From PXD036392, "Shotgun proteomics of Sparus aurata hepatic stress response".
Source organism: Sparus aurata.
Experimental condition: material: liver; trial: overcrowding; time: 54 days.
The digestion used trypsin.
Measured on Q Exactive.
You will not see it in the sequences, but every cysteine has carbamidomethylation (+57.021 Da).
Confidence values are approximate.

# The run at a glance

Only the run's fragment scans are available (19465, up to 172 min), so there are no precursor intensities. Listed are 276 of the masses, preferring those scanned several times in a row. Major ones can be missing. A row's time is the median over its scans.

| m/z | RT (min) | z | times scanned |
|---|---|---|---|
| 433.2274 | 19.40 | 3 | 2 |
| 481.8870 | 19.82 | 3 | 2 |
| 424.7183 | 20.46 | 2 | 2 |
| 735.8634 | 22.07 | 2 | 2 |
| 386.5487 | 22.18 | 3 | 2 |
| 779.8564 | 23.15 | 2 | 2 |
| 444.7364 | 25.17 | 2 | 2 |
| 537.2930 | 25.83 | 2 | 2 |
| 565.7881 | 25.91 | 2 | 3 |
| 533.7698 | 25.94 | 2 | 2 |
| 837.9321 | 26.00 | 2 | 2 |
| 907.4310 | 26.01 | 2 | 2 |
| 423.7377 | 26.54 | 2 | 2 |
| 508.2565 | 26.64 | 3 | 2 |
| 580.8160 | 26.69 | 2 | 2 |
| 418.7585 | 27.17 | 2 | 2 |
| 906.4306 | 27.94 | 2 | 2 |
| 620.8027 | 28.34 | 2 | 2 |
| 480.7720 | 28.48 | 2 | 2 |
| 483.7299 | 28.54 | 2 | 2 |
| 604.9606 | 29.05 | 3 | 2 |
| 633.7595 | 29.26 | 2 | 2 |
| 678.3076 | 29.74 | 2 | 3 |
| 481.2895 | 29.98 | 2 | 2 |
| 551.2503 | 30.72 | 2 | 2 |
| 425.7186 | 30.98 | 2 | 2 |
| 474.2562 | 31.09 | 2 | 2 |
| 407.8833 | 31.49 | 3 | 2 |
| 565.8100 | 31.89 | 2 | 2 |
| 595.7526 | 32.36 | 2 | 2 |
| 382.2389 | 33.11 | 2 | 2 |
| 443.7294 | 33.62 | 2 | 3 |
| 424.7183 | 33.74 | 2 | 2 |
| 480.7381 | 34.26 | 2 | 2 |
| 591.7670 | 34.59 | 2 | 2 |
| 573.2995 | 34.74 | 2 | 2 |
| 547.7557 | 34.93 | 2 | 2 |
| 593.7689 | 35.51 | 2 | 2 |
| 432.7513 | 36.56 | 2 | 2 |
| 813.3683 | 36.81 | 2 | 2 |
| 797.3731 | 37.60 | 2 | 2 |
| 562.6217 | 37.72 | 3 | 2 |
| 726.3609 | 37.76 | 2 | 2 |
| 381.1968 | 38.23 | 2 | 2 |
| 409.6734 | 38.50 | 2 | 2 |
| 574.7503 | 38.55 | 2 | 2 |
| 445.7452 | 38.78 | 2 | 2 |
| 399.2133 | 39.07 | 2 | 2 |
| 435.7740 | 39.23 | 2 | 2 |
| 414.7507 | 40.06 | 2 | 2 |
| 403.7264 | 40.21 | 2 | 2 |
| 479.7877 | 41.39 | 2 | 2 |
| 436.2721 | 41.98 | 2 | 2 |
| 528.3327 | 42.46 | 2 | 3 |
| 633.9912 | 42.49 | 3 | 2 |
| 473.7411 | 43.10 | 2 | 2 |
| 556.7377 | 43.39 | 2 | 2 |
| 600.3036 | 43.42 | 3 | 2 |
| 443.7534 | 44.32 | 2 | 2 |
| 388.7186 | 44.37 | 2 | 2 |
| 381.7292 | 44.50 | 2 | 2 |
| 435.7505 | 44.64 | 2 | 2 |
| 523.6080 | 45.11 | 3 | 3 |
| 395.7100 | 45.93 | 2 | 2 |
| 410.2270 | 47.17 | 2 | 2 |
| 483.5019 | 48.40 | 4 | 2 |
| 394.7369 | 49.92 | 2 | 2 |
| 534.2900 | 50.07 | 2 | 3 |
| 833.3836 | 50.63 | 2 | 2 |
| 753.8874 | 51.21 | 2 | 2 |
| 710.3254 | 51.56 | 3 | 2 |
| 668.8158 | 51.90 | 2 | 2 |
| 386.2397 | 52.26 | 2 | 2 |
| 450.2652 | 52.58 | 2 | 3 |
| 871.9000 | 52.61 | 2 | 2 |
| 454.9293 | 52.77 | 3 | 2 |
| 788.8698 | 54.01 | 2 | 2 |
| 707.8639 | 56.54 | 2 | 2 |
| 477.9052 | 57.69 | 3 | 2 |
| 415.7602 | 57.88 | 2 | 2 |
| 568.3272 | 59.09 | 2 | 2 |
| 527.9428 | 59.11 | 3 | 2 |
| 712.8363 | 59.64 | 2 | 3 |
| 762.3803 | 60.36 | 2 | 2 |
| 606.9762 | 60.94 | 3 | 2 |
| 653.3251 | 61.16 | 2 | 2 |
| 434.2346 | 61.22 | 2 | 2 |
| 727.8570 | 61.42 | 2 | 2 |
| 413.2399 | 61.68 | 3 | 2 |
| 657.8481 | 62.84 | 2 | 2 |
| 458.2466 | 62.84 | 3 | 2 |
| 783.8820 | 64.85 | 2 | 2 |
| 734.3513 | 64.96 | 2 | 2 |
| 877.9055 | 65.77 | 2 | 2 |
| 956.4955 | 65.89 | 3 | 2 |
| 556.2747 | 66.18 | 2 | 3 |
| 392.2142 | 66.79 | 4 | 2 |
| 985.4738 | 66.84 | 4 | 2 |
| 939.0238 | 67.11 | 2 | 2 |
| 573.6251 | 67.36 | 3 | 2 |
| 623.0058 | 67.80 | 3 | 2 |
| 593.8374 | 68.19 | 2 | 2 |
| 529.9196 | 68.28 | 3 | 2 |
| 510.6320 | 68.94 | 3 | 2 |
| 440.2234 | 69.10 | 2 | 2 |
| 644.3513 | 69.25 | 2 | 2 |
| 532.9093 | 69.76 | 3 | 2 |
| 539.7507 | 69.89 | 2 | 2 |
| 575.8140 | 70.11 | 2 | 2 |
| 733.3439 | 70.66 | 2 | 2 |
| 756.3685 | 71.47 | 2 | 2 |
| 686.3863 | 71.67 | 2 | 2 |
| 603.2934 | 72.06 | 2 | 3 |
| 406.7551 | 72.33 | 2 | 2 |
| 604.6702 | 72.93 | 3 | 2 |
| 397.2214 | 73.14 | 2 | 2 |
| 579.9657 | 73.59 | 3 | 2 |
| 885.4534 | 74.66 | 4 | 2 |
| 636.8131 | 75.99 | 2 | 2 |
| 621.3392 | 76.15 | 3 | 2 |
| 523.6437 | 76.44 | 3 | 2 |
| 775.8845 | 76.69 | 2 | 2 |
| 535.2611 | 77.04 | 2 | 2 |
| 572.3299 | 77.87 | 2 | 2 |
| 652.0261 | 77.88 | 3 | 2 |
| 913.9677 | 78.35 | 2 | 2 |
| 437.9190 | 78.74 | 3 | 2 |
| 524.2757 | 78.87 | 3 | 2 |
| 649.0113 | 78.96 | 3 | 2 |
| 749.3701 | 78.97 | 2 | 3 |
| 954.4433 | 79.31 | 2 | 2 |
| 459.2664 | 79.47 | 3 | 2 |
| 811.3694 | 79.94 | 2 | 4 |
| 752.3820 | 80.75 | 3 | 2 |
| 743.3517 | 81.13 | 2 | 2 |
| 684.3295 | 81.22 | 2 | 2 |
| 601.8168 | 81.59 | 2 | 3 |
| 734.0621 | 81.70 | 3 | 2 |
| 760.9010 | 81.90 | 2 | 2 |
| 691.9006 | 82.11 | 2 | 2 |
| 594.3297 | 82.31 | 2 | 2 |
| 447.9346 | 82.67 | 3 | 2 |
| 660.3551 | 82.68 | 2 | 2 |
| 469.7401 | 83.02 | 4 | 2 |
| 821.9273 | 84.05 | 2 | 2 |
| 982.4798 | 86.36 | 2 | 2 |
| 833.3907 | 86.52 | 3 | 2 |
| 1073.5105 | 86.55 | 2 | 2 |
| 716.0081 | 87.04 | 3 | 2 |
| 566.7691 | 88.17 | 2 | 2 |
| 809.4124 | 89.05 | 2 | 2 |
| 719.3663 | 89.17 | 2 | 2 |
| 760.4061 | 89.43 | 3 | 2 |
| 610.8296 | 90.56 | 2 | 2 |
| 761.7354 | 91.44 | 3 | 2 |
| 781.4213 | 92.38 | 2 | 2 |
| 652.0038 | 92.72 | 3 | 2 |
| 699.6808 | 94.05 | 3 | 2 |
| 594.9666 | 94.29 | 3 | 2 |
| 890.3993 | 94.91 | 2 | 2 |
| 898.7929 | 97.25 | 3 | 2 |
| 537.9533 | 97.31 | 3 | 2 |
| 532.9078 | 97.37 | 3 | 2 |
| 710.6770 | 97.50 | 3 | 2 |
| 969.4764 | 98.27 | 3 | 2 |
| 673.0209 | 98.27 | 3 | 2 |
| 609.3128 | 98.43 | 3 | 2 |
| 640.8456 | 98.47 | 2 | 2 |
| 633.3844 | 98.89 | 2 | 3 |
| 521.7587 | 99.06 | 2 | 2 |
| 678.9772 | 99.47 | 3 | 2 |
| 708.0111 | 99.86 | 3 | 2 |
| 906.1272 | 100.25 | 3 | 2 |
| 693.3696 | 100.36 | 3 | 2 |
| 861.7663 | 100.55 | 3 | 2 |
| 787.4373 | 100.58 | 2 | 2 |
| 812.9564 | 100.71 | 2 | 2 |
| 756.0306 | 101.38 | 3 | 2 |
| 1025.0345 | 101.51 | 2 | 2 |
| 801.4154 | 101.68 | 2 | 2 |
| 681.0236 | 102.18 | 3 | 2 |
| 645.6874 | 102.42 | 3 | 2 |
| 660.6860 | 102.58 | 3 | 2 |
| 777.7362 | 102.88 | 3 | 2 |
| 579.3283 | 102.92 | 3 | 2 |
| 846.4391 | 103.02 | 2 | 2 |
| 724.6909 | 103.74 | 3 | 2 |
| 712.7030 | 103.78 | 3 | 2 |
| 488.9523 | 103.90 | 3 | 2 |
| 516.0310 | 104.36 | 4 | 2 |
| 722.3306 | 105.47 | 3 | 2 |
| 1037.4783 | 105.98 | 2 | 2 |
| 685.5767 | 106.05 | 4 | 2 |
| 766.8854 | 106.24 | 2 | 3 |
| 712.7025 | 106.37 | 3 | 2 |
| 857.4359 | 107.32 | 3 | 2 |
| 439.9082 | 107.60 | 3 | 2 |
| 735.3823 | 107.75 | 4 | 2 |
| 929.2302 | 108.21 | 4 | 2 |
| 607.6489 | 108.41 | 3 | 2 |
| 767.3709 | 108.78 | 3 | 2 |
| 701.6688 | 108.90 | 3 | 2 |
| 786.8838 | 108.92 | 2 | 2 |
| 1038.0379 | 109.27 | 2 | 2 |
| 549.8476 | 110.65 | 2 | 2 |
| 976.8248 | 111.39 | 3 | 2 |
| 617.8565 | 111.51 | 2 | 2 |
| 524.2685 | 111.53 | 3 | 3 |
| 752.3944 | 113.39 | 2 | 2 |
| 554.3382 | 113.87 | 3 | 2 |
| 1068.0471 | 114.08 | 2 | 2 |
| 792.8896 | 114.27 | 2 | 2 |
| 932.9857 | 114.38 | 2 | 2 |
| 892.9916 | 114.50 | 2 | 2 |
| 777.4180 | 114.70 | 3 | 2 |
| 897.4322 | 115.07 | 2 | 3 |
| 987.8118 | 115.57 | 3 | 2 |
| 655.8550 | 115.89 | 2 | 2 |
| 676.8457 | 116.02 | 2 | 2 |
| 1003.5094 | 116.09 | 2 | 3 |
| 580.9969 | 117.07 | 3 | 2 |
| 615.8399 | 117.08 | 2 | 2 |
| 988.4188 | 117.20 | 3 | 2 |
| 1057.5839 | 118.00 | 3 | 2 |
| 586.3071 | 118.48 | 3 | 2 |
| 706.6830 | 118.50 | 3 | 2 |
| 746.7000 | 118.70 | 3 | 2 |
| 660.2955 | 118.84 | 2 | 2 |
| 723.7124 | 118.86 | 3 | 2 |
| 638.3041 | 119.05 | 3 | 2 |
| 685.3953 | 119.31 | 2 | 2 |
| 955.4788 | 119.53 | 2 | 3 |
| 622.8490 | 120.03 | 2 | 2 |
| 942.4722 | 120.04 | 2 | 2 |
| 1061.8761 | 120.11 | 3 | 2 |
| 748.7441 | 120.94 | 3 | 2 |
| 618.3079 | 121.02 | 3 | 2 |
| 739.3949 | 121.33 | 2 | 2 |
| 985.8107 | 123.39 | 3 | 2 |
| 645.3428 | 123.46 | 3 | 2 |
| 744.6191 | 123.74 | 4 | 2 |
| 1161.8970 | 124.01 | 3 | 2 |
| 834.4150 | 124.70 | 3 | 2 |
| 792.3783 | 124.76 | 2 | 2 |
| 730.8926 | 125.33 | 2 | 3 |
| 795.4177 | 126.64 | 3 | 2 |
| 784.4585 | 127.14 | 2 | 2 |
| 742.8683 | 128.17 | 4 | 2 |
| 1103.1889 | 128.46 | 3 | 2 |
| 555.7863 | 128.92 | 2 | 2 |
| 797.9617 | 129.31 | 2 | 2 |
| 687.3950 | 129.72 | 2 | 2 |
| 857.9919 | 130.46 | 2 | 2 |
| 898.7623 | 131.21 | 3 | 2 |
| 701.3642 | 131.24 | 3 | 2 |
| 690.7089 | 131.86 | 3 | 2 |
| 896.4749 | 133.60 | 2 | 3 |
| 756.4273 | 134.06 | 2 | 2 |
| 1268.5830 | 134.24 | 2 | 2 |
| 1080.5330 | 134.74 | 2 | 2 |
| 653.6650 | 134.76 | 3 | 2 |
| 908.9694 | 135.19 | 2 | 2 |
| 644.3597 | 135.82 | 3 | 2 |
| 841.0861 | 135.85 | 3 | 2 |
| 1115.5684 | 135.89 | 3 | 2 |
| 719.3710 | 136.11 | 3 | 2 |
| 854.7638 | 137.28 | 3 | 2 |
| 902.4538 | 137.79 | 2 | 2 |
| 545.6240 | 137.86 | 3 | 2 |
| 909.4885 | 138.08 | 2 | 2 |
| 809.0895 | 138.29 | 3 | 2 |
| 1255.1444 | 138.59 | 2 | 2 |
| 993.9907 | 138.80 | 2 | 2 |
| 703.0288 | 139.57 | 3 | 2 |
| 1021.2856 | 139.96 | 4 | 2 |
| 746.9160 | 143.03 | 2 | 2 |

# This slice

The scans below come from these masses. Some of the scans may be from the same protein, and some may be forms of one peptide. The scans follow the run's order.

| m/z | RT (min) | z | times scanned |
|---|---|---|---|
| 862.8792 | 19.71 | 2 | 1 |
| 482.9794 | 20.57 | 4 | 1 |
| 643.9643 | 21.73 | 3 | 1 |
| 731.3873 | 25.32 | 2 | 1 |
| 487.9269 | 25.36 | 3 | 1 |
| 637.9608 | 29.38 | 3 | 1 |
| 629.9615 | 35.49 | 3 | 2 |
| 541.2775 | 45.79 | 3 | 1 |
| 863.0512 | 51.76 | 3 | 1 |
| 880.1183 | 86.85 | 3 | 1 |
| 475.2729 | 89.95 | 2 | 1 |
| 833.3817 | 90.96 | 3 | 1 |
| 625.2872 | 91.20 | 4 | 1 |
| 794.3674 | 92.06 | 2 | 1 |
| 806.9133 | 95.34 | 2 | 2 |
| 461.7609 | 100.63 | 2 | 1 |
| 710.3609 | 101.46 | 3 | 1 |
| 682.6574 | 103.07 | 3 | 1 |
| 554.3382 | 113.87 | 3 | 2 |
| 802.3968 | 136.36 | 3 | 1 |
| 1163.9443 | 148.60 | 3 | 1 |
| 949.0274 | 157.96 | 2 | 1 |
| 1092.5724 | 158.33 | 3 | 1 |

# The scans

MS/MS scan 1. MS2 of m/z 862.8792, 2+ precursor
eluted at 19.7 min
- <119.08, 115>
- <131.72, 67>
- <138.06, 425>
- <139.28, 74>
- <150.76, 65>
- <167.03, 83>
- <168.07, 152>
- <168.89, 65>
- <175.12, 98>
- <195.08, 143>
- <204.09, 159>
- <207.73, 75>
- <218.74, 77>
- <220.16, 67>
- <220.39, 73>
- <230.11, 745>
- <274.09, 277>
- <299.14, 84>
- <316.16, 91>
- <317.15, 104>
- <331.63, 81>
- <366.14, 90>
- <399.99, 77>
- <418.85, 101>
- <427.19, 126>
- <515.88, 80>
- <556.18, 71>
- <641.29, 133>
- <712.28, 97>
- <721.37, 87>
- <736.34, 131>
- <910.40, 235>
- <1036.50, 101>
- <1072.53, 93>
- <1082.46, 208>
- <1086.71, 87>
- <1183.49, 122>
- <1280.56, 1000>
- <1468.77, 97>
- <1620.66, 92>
Best match: TQSQPTGDSSSCSVQR
Certainty: almost certain, 99%
Next best: none found
Fragment ions:
175.12,y1
230.11,b2
299.14,b3-H2O
317.15,b3
427.19,b4-H2O
736.34,y6
910.40,y8
1082.46,y10
1280.56,y12

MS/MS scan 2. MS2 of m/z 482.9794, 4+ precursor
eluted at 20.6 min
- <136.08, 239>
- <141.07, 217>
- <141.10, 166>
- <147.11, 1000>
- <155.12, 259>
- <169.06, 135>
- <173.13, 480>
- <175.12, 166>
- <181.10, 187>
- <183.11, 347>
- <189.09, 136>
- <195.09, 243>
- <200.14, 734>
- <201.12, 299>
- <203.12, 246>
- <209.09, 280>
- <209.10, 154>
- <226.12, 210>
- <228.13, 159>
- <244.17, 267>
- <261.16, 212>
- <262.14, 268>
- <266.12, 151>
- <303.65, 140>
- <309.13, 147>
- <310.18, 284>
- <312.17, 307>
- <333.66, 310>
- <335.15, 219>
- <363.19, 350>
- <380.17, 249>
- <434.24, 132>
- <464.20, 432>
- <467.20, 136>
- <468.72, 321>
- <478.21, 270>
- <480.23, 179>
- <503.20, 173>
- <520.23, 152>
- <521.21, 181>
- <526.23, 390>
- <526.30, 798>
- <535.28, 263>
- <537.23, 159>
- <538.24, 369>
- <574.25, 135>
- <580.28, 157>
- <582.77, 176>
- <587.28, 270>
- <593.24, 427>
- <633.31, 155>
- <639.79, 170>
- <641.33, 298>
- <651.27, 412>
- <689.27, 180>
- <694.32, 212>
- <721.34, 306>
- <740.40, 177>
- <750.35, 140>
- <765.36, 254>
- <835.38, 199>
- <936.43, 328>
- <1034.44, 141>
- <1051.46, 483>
Best match: ANGHASINIDTNKDDTDK
Certainty: almost certain, 99%
Next best: none found
Fragment ions:
147.11,y1
169.06,b2-NH3
262.14,y2
266.12,internal GHA
309.13,internal NGH
363.19,y3
380.17,b4
468.72,y8 2+
478.21,y4
520.23,b6-H2O
521.21,b6-NH3
526.23,y9 2+
538.24,b6
582.77,y10 2+
593.24,y5
633.31,b7-H2O
639.79,y11 2+
721.34,y6
765.36,b8
835.38,y7
936.43,y8
1051.46,y9

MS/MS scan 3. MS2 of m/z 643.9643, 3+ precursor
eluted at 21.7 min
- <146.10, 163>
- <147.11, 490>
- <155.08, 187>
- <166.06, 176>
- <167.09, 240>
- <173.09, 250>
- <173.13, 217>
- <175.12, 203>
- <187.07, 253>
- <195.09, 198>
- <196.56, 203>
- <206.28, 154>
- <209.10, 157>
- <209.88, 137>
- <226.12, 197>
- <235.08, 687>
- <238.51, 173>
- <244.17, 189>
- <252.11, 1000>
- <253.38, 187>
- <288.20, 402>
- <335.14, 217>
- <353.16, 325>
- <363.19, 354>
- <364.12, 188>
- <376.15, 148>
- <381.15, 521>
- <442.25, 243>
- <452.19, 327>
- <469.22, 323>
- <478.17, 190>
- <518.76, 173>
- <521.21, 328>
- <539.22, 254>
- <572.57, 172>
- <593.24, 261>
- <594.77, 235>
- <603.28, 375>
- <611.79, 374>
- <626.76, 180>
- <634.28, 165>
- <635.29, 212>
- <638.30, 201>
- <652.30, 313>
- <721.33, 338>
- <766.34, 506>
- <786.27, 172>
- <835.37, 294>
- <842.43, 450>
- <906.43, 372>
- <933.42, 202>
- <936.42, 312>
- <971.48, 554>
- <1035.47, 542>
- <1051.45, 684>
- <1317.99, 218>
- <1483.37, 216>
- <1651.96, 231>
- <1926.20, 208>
Relative to scan 2, this peptide measures about 0.98 Da heavier. Shared peaks include that scan's y1, y3, y5, y6, y7, y8 and y9. Shifted by that mass: that scan's b4 to 381.15, b6 to 539.22, b8 to 766.34.
Best match: AN[Deamidated]GHASINIDTNKDDTDK
Certainty: highly likely, 95%
Next best: none found
Fragment ions:
147.11,y1
173.09,y3-H2O 2+
187.07,b2
353.16,a4
363.19,y3
364.12,b4-NH3
381.15,b4
452.19,b5
521.21,b6-H2O
539.22,b6
593.24,y5
652.30,b7
721.33,y6
766.34,b8
835.37,y7
936.42,y8
1051.45,y9

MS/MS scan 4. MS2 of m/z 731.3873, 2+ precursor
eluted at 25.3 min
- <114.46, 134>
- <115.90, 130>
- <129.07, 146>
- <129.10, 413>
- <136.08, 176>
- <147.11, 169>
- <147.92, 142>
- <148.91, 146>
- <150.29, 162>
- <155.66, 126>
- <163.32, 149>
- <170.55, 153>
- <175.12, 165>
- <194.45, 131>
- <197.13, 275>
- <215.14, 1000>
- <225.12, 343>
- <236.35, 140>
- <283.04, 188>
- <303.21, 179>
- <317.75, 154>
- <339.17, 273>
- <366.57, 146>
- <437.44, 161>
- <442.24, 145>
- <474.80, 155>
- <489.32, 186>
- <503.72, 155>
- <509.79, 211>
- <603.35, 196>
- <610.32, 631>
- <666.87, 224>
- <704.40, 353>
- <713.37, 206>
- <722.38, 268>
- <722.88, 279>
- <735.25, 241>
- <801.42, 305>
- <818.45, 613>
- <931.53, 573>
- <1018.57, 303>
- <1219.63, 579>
Best match: ELGGSSLNTNSVRK
Certainty: almost certain, 99%
Next best: none found
Fragment ions:
129.10,y1-H2O
147.11,y1
215.14,a2
225.12,b2-H2O
303.21,y2
339.17,b4-H2O
489.32,y4
509.79,y9 2+
603.35,y5
610.32,y12 2+
666.87,y13 2+
704.40,y6
722.38,precursor-H2O 2+
722.88,precursor-NH3 2+
801.42,y7-NH3
818.45,y7
931.53,y8
1018.57,y9
1219.63,y12

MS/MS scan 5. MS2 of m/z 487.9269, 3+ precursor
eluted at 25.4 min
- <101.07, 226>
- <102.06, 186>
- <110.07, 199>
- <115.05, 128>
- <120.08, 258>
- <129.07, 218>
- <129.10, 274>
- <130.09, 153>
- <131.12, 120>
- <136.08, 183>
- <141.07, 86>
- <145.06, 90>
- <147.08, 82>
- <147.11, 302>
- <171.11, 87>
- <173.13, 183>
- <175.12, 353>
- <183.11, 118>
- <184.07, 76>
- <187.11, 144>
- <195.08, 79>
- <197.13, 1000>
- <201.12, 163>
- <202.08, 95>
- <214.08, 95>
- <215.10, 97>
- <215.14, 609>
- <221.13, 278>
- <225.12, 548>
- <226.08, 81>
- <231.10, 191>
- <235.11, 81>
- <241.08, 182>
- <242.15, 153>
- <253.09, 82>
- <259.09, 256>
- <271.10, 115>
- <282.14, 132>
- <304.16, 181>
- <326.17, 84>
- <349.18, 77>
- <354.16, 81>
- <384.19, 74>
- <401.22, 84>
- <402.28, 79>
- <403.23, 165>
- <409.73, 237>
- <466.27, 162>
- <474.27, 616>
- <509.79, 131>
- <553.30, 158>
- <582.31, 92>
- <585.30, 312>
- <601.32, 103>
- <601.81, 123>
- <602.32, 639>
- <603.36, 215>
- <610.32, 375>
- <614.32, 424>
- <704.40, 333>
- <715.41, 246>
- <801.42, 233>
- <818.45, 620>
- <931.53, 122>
The same neutral mass as scan 4, at another charge and at about the same time. The peaks in common include that scan's y1, y5, y6, y7, y8, y9 2+ and y12 2+.
Best match: ELGGSSLNTNSVRK
Certainty: almost certain, 99%
Next best: none found
Fragment ions:
102.06,a1
129.10,y1-H2O
130.09,y1-NH3
147.11,y1
184.07,internal GGS-H2O
202.08,internal GGS
215.14,a2
225.12,b2-H2O
282.14,b3-H2O
401.22,y7-NH3 2+
402.28,y3
409.73,y7 2+
466.27,y8 2+
509.79,y9 2+
553.30,y10 2+
601.32,y12-H2O 2+
601.81,y12-NH3 2+
603.36,y5
610.32,y12 2+
704.40,y6
801.42,y7-NH3
818.45,y7
931.53,y8

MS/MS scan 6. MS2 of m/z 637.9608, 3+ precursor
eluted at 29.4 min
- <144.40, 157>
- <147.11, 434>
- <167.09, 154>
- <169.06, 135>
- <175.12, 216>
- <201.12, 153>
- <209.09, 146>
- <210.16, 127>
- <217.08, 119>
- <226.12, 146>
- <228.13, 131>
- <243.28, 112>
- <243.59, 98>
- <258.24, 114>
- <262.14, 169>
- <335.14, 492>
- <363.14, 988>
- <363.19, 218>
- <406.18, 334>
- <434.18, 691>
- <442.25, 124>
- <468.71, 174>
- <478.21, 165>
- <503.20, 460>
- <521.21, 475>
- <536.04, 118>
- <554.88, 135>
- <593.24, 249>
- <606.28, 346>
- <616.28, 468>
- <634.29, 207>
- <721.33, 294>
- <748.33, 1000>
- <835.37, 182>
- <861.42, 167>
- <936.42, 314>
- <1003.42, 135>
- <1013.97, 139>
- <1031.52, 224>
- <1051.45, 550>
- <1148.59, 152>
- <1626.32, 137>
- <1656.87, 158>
Against scan 2, the neutral mass is about 17.03 Da lighter. The peaks in common include that scan's y3, y4, y5, y6, y7, y8, y8 2+ and y9. Shifted by that mass: scan 2's b4 to 363.14, b6 to 521.21, b8 to 748.33.
Best match: AN[Ammonia-loss]GHASINIDTNKDDTDK
Certainty: more likely than not, 70%
Next best: none of these, less likely, 30%
Fragment ions:
147.11,y1
169.06,b2
201.12,internal SI
217.08,internal DT
228.13,internal IN
262.14,y2
335.14,a4
363.14,b4
363.19,y3
406.18,a5
434.18,b5
468.71,y8 2+
478.21,y4
503.20,b6-H2O
521.21,b6
593.24,y5
616.28,b7-H2O
634.29,b7
721.33,y6
748.33,b8
835.37,y7
861.42,b9
936.42,y8
1051.45,y9

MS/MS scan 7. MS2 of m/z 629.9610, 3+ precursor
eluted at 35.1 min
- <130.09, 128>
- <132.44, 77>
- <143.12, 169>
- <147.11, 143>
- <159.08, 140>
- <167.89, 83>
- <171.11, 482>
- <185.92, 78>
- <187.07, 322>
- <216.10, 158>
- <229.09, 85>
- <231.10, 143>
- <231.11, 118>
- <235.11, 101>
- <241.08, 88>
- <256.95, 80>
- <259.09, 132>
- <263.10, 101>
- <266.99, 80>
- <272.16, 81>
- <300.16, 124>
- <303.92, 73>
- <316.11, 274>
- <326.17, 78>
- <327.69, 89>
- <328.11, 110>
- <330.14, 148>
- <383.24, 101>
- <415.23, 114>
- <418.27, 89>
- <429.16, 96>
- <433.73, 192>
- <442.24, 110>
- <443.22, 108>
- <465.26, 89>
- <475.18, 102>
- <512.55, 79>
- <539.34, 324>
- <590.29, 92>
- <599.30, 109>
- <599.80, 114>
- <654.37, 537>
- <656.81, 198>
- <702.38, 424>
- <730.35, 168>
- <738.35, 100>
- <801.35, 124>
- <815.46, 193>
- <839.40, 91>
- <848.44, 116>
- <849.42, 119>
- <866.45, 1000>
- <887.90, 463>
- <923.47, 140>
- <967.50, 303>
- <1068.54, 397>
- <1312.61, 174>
Best match: LGEEFDETTPDDRHVK
Certainty: almost certain, 99%
Next best: none found
Fragment ions:
130.09,y1-NH3
143.12,a2
147.11,y1
159.08,internal GE-CO
171.11,b2
187.07,internal GE
231.10,internal ET
235.11,internal FD-CO
241.08,internal EE-H2O
259.09,internal EE
263.10,internal FD
272.16,a3
300.16,b3
316.11,internal GEE
327.69,y5 2+
328.11,internal PDD
383.24,y3
429.16,internal TPDD
433.73,y7 2+
539.34,y4
590.29,y10-H2O 2+
599.30,y10 2+
599.80,y10 2+ isotope
654.37,y5
656.81,y11 2+
730.35,y12 2+
848.44,y7-H2O
849.42,y7-NH3
866.45,y7
887.90,y15 2+
967.50,y8
1068.54,y9
1312.61,y11

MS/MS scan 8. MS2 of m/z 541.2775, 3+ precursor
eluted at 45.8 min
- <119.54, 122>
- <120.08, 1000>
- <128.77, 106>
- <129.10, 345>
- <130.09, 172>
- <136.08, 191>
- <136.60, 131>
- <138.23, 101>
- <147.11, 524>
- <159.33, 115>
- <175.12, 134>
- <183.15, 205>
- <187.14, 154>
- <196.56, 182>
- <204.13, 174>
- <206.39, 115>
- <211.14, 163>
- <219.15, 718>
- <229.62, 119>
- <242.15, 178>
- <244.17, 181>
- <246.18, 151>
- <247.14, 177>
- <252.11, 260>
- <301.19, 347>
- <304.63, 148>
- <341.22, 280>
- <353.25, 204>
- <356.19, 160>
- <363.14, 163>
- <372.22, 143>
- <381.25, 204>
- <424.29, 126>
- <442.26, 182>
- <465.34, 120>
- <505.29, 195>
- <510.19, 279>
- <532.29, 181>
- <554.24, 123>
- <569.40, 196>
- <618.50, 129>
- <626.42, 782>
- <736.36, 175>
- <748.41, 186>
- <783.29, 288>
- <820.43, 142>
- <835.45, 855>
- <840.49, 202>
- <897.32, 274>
Best match: HNEETGDNVGPLIVK
Certainty: almost certain, 99%
Next best: none found
Fragment ions:
129.10,y1-H2O
130.09,y1-NH3
147.11,y1
246.18,y2
252.11,b2
363.14,b3-H2O
381.25,internal GPLI
510.19,b4
569.40,y5
626.42,y6
783.29,b7
897.32,b8

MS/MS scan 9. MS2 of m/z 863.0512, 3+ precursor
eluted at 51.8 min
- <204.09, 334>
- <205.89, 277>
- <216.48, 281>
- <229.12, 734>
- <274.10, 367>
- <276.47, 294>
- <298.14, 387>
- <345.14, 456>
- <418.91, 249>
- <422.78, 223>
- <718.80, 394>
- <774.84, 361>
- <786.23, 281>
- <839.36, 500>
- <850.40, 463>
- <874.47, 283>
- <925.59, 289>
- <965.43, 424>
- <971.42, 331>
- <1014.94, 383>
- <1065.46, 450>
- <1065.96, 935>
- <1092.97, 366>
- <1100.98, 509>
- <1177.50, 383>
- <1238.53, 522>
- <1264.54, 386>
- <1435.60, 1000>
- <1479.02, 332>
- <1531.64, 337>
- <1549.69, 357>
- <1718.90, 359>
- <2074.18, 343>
Best match: IDSAATSTYEIGNSPDDRGQACMK
Certainty: almost certain, 99%
Next best: none found
Fragment ions:
229.12,b2
274.10,internal DSA
298.14,b3-H2O
345.14,internal DSAA
774.84,y14 2+
839.36,y15 2+
850.40,y7
965.43,y8
971.42,y17 2+
1014.94,y18 2+
1065.46,y19 2+
1065.96,y19 2+ isotope
1100.98,y20 2+
1177.50,y10
1264.54,y11
1435.60,y13
1531.64,y14-NH3

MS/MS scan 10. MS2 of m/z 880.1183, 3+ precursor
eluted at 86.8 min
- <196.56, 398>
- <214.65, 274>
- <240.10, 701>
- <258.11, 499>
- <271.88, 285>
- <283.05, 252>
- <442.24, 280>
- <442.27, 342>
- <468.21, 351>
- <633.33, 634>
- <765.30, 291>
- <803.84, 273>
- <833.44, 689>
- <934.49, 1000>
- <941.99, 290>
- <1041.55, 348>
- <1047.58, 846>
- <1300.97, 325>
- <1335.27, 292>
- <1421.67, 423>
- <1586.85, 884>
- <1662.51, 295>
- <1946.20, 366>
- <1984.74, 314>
Best match: EQLDATVGTHPGSAQVLTSLTQTQR
Certainty: highly likely, 90%
Next best: none found
Fragment ions:
240.10,b2-H2O
258.11,b2
442.27,internal QVLT
468.21,b4-H2O
633.33,y5
833.44,y7
934.49,y8
1041.55,y20 2+
1047.58,y9
1586.85,y15

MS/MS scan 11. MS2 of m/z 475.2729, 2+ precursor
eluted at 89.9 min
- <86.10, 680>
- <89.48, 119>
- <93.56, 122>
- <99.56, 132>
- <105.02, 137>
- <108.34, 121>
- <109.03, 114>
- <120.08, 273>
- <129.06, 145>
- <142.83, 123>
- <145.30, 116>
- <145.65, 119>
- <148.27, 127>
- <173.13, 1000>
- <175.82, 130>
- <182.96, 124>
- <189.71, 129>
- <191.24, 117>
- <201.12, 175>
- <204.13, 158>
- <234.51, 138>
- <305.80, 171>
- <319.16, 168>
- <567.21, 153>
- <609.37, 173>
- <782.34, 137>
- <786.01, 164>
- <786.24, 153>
Best match: SLGLFIDGK
Certainty: highly likely, 90%
Next best: none found
Fragment ions:
86.10,imm(L/I)
120.08,imm(F)
173.13,a2
201.12,b2
204.13,y2
319.16,y3

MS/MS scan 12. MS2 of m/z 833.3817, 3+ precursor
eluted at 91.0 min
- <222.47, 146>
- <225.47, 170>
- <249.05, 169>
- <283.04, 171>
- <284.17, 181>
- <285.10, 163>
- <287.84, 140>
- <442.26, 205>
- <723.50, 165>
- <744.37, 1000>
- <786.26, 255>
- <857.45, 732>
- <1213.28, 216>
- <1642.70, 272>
Best match: RFPVEDIPDDEQECANWLHK
Certainty: about even, 60%
Next best: none of these, about even, 40%
Fragment ions:
284.17,y2
744.37,b6
857.45,b7

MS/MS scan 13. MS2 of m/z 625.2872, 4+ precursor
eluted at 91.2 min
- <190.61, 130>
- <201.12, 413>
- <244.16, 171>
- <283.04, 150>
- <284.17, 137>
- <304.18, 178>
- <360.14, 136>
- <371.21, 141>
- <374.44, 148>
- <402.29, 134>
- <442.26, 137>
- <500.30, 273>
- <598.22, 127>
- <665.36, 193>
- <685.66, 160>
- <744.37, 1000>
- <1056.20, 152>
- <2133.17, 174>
Best match: RFPVEDIPDDEQECANWLHK
Certainty: about even, 60%
Next best: none of these, about even, 40%
Fragment ions:
284.17,y2
304.18,b2
500.30,b4
744.37,b6

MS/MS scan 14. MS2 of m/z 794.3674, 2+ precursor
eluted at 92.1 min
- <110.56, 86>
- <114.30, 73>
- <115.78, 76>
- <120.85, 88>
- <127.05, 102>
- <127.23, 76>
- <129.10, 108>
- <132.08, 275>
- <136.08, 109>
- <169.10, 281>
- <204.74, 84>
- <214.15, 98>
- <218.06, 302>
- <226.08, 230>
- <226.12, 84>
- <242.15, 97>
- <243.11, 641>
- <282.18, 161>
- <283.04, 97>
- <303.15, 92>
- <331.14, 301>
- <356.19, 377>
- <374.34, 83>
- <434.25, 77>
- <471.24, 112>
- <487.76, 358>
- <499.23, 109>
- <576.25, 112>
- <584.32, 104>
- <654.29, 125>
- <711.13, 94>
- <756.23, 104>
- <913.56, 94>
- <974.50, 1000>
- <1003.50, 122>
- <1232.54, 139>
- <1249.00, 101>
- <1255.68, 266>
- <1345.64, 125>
Best match: NQIMYGVQFDNMK
Certainty: highly likely, 90%
Next best: none found
Fragment ions:
129.10,y1-H2O
136.08,imm(Y)
226.08,b2-NH3
243.11,b2
356.19,b3
654.29,y5
1232.54,y10
1345.64,y11

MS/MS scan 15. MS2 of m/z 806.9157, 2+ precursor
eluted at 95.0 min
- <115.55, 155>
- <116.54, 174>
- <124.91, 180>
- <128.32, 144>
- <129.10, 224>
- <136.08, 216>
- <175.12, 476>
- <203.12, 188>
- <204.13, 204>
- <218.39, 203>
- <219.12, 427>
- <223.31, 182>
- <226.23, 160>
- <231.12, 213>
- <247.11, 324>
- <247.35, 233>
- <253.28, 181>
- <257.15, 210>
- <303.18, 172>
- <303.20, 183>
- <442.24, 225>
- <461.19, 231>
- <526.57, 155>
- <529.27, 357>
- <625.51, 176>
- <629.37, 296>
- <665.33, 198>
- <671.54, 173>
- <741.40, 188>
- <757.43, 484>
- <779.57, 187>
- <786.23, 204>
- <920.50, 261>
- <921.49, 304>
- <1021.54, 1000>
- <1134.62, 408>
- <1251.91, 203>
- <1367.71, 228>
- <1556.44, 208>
Best match: MVM[Oxidation]TLTYQGVQAVR
Certainty: more likely than not, 70%
Next best: M[Oxidation]VMTLTYQGVQAVR, less likely, 30%
Fragment ions under the best match:
136.08,imm(Y)
175.12,y1
203.12,a2
231.12,b2
461.19,b4-H2O
629.37,y6
741.40,y13 2+
757.43,y7
920.50,y8
921.49,y8 isotope
1021.54,y9
1134.62,y10

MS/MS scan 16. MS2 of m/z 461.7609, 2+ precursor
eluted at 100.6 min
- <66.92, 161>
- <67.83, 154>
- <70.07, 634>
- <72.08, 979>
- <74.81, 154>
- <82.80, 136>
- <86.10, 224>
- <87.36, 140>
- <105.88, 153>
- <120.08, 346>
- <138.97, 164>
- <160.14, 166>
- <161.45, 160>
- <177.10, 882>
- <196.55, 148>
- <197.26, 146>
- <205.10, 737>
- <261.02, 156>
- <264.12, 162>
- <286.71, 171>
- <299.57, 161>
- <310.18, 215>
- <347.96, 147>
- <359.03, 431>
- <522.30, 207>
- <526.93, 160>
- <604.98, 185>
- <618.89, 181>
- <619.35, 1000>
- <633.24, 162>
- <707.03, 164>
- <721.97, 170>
Best match: GFVPSFLR
Certainty: highly likely, 90%
Next best: none found
Fragment ions:
70.07,imm(P)
72.08,imm(V)
86.10,imm(L/I)
120.08,imm(F)
177.10,a2
205.10,b2
310.18,y5 2+
522.30,y4
619.35,y5

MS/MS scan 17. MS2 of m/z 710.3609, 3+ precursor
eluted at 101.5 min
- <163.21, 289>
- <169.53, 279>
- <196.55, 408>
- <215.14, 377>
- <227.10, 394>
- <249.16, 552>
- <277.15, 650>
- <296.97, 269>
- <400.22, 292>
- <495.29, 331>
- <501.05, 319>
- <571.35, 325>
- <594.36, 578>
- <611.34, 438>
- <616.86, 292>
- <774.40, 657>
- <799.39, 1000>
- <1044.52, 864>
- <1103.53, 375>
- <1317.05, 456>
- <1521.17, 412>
Best match: QTGLLVMGPENSQYYTTVK
Certainty: about even, 60%
Next best: none of these, about even, 40%
Fragment ions:
400.22,b4
495.29,b5-H2O
594.36,b6-H2O
611.34,y5
774.40,y6
1103.53,y9

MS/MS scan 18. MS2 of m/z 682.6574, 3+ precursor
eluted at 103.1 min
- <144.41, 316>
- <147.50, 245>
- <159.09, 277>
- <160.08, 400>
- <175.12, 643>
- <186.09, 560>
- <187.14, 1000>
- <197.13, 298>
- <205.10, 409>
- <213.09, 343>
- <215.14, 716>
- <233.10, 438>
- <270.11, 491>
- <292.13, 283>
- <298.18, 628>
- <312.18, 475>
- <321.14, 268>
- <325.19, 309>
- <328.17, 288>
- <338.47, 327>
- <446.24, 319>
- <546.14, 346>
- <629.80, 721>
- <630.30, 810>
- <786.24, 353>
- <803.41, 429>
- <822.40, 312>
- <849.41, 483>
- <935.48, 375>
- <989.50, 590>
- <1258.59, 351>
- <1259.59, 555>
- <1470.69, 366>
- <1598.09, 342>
Best match: MTLTQPDPGDWNTYLHR picked at isotope +1
Certainty: highly likely, 90%
Next best: none found
Fragment ions:
159.09,imm(W)
175.12,y1
205.10,a2
233.10,b2
270.11,internal DPG
312.18,y2
328.17,b3-H2O
629.80,y10 2+
630.30,y10 2+ isotope
803.41,y6
989.50,y7
1258.59,y10
1259.59,y10 isotope
1470.69,y12

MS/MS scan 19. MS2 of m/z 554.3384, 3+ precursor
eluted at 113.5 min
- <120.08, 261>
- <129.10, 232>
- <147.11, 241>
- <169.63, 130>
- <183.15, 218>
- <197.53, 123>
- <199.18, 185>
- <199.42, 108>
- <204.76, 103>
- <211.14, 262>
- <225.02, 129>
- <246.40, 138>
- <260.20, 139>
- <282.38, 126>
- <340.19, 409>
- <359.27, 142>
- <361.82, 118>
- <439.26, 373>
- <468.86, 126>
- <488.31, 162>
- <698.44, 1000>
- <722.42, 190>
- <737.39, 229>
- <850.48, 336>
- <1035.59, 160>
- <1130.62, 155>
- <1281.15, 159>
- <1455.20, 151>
Best match: LLSHTGLQLPLEVLK
Certainty: almost certain, 99%
Next best: none found
Fragment ions:
129.10,y1-H2O
147.11,y1
199.18,a2
260.20,y2
340.19,internal PLE
359.27,y3
439.26,internal PLEV
488.31,y4
698.44,y6
722.42,b7
850.48,b8

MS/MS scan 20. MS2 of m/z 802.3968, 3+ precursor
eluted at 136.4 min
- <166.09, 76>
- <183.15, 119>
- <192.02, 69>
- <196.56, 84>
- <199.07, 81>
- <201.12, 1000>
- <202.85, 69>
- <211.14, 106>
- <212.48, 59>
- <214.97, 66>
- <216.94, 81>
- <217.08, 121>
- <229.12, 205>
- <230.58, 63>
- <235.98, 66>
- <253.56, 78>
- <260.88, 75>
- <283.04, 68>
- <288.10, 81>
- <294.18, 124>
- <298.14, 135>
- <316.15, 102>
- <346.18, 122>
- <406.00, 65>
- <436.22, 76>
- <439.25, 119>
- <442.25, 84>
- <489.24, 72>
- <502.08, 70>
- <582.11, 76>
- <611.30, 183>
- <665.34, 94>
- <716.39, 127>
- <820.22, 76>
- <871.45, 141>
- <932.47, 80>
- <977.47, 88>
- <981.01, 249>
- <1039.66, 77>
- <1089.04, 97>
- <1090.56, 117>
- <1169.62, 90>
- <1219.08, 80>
Best match: DLSEPLIDHSEGQLFLSETFK
Certainty: highly likely, 90%
Next best: none found
Fragment ions:
183.15,internal PL-CO
199.07,internal SE-H2O
201.12,a2
211.14,internal PL
217.08,internal SE
229.12,b2
294.18,y2
298.14,b3-H2O
316.15,b3
439.25,internal PLID
611.30,y5
871.45,y7
932.47,y16 2+
981.01,y17 2+
1089.04,y19 2+
1169.62,y10

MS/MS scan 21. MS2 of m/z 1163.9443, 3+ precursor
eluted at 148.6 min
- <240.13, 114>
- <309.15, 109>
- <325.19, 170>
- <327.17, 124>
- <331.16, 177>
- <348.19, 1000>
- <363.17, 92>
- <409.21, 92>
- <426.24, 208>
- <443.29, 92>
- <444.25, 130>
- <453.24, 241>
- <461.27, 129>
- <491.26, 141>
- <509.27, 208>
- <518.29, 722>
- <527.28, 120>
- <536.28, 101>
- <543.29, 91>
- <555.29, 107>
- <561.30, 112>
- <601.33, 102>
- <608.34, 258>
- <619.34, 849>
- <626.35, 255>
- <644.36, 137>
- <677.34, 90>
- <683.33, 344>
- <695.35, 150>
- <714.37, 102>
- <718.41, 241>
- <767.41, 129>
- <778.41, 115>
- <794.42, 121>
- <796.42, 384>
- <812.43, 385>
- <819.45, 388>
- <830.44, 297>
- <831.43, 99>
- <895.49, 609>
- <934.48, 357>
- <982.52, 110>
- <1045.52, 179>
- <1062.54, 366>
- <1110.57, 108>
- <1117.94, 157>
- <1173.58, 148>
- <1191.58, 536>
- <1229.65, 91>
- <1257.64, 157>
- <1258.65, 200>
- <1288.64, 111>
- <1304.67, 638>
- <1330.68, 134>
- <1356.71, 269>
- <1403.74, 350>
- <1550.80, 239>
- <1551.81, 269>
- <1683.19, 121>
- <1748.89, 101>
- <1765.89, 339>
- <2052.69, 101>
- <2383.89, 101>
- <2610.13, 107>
Best match: GVTSVSLWPGAVQTELVSQFVLEQDTVTGINSK
Certainty: almost certain, 99%
Next best: none found
Fragment ions:
240.13,b3-H2O
325.19,internal PGAV
327.17,b4-H2O
331.16,y3-NH3
348.19,y3
363.17,internal SQF
426.24,b5-H2O
444.25,b5
453.24,internal PGAVQ
461.27,y4
518.29,y5
601.33,y6-H2O
619.34,y6
626.35,b7-H2O
644.36,b7
718.41,y7
812.43,b8-H2O
819.45,y8
830.44,b8
934.48,y9
1045.52,y10-NH3
1062.54,y10
1173.58,y11-H2O
1191.58,y11
1304.67,y12
1330.68,y25 2+
1403.74,y13
1550.80,y14
1551.81,y14 isotope
1765.89,y16

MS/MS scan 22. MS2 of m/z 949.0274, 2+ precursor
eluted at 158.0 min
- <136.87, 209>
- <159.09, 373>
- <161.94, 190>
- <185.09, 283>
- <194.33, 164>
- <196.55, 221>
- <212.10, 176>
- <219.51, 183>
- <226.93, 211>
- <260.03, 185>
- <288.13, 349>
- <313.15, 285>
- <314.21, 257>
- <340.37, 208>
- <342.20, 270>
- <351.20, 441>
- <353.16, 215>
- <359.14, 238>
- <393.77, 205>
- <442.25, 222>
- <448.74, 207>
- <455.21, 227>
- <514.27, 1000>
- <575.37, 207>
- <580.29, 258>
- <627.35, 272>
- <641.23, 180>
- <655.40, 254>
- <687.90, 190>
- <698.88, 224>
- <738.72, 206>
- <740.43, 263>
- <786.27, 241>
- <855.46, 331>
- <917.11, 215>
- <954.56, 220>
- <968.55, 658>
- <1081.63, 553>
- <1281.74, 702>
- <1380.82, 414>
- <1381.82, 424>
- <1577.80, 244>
Best match: AGTTWVSLILDLLYFGK
Certainty: almost certain, 99%
Next best: none found
Fragment ions:
159.09,imm(W)
212.10,b3-H2O
288.13,internal TW
313.15,b4-H2O
314.21,internal SLI
342.20,internal ILD
351.20,y3
514.27,y4
627.35,y5
740.43,y6
855.46,y7
968.55,y8
1081.63,y9
1281.74,y11
1380.82,y12
1381.82,y12 isotope

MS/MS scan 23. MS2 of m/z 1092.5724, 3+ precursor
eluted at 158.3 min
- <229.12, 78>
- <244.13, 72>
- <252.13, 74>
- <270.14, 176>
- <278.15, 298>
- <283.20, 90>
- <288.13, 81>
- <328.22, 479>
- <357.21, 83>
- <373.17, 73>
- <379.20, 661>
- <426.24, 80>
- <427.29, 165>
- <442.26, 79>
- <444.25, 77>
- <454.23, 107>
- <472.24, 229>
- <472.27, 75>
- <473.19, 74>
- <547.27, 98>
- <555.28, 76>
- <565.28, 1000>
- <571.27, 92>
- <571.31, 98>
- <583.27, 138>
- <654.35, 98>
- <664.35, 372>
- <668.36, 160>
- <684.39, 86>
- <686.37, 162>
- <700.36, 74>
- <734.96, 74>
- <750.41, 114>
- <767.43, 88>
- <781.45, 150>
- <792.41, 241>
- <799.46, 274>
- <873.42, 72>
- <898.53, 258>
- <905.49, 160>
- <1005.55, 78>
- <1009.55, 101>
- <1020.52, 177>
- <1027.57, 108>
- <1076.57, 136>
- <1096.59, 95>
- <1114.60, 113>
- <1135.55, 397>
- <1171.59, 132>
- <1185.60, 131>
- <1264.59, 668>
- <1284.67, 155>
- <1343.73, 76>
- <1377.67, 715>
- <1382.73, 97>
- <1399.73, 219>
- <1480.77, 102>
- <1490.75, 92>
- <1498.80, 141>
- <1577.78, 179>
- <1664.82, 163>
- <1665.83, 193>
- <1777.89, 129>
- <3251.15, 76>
Best match: TLIVGSDLVESLDGVLSSLLEDDIQVWTMK
Certainty: almost certain, 99%
Next best: none found
Fragment ions:
229.12,internal DL
244.13,internal VGS
278.15,y2
288.13,internal WT
328.22,b3
357.21,internal IVGS
373.17,internal GSDL
379.20,y3
427.29,b4
444.25,y7-H2O 2+
473.19,internal LEDD
547.27,y4-H2O
565.28,y4
664.35,y5
668.36,b7-H2O
686.37,b7
781.45,b8-H2O
792.41,y6
799.46,b8
898.53,b9
905.49,y7
1009.55,b10-H2O
1020.52,y8
1027.57,b10
1096.59,b11-H2O
1114.60,b11
1135.55,y9
1264.59,y10
1377.67,y11
1399.73,b14
1490.75,y12
1498.80,b15
1577.78,y13
1664.82,y14
1665.83,y14 isotope
1777.89,y15

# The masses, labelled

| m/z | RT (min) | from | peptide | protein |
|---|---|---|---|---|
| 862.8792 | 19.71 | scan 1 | TQSQPTGDSSSCSVQR | NACHT, LRR and PYD domains-containing protein 5-like (A0A671TNV9) |
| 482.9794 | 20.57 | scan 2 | ANGHASINIDTNKDDTDK | Solute carrier organic anion transporter family member (A0A671Y4N4) |
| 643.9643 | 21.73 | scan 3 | AN[Deamidated]GHASINIDTNKDDTDK | Solute carrier organic anion transporter family member (A0A671Y4N4) |
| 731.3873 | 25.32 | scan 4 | ELGGSSLNTNSVRK | TXNRD1 |
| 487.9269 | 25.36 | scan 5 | ELGGSSLNTNSVRK | TXNRD1 |
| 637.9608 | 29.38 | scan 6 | AN[Ammonia-loss]GHASINIDTNKDDTDK (uncertain) | Solute carrier organic anion transporter family member (A0A671Y4N4), if the peptide is right |
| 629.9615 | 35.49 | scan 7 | LGEEFDETTPDDRHVK | FABP7 |
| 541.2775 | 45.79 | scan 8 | HNEETGDNVGPLIVK | CISD1 |
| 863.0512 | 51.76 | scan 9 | IDSAATSTYEIGNSPDDRGQACMK | ACP1 |
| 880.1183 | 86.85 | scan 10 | EQLDATVGTHPGSAQVLTSLTQTQR | TXNRD1 |
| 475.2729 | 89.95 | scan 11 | SLGLFIDGK | aldh16a1 |
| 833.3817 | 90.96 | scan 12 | RFPVEDIPDDEQECANWLHK (uncertain) | AGPAT3, if the peptide is right |
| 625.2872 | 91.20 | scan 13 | RFPVEDIPDDEQECANWLHK (uncertain) | AGPAT3, if the peptide is right |
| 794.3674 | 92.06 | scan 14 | NQIMYGVQFDNMK | a variant or close relative of Sulfotransferase (A0A671VKQ3) |
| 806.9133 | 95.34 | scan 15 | MVM[Oxidation]TLTYQGVQAVR (site uncertain) | FABP7 |
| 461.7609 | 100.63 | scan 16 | GFVPSFLR | UCP1 |
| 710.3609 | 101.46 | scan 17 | QTGLLVMGPENSQYYTTVK (uncertain) | PIPOX, if the peptide is right |
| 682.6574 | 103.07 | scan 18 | MTLTQPDPGDWNTYLHR picked at isotope +1 | a variant or close relative of Sulfotransferase (A0A671VKQ3) |
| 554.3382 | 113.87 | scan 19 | LLSHTGLQLPLEVLK | PIPOX |
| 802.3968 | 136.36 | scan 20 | DLSEPLIDHSEGQLFLSETFK | CSAD |
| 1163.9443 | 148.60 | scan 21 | GVTSVSLWPGAVQTELVSQFVLEQDTVTGINSK | DHRS1 |
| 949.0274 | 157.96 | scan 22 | AGTTWVSLILDLLYFGK | a variant or close relative of Sulfotransferase (A0A671VKQ3) |
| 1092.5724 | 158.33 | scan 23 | TLIVGSDLVESLDGVLSSLLEDDIQVWTMK | SLC27A6 |

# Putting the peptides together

- Scans 4, 5 and 10: 2 peptides of Thioredoxin reductase 1, cytoplasmic (TXNRD1, A0A671WLF3). These scans cover residues 55-68 and 478-502 of its 513 residues.
- Scans 7 and 15: 2 peptides of Cellular retinoic acid-binding protein 1 (FABP7, A0A671TSV1). These scans cover residues 67-82 and 114-127 of its 132 residues.
- Scans 14, 18 and 22: 3 peptides of Sulfotransferase (LOC115584909, A0A671VKQ3) or of its close relatives.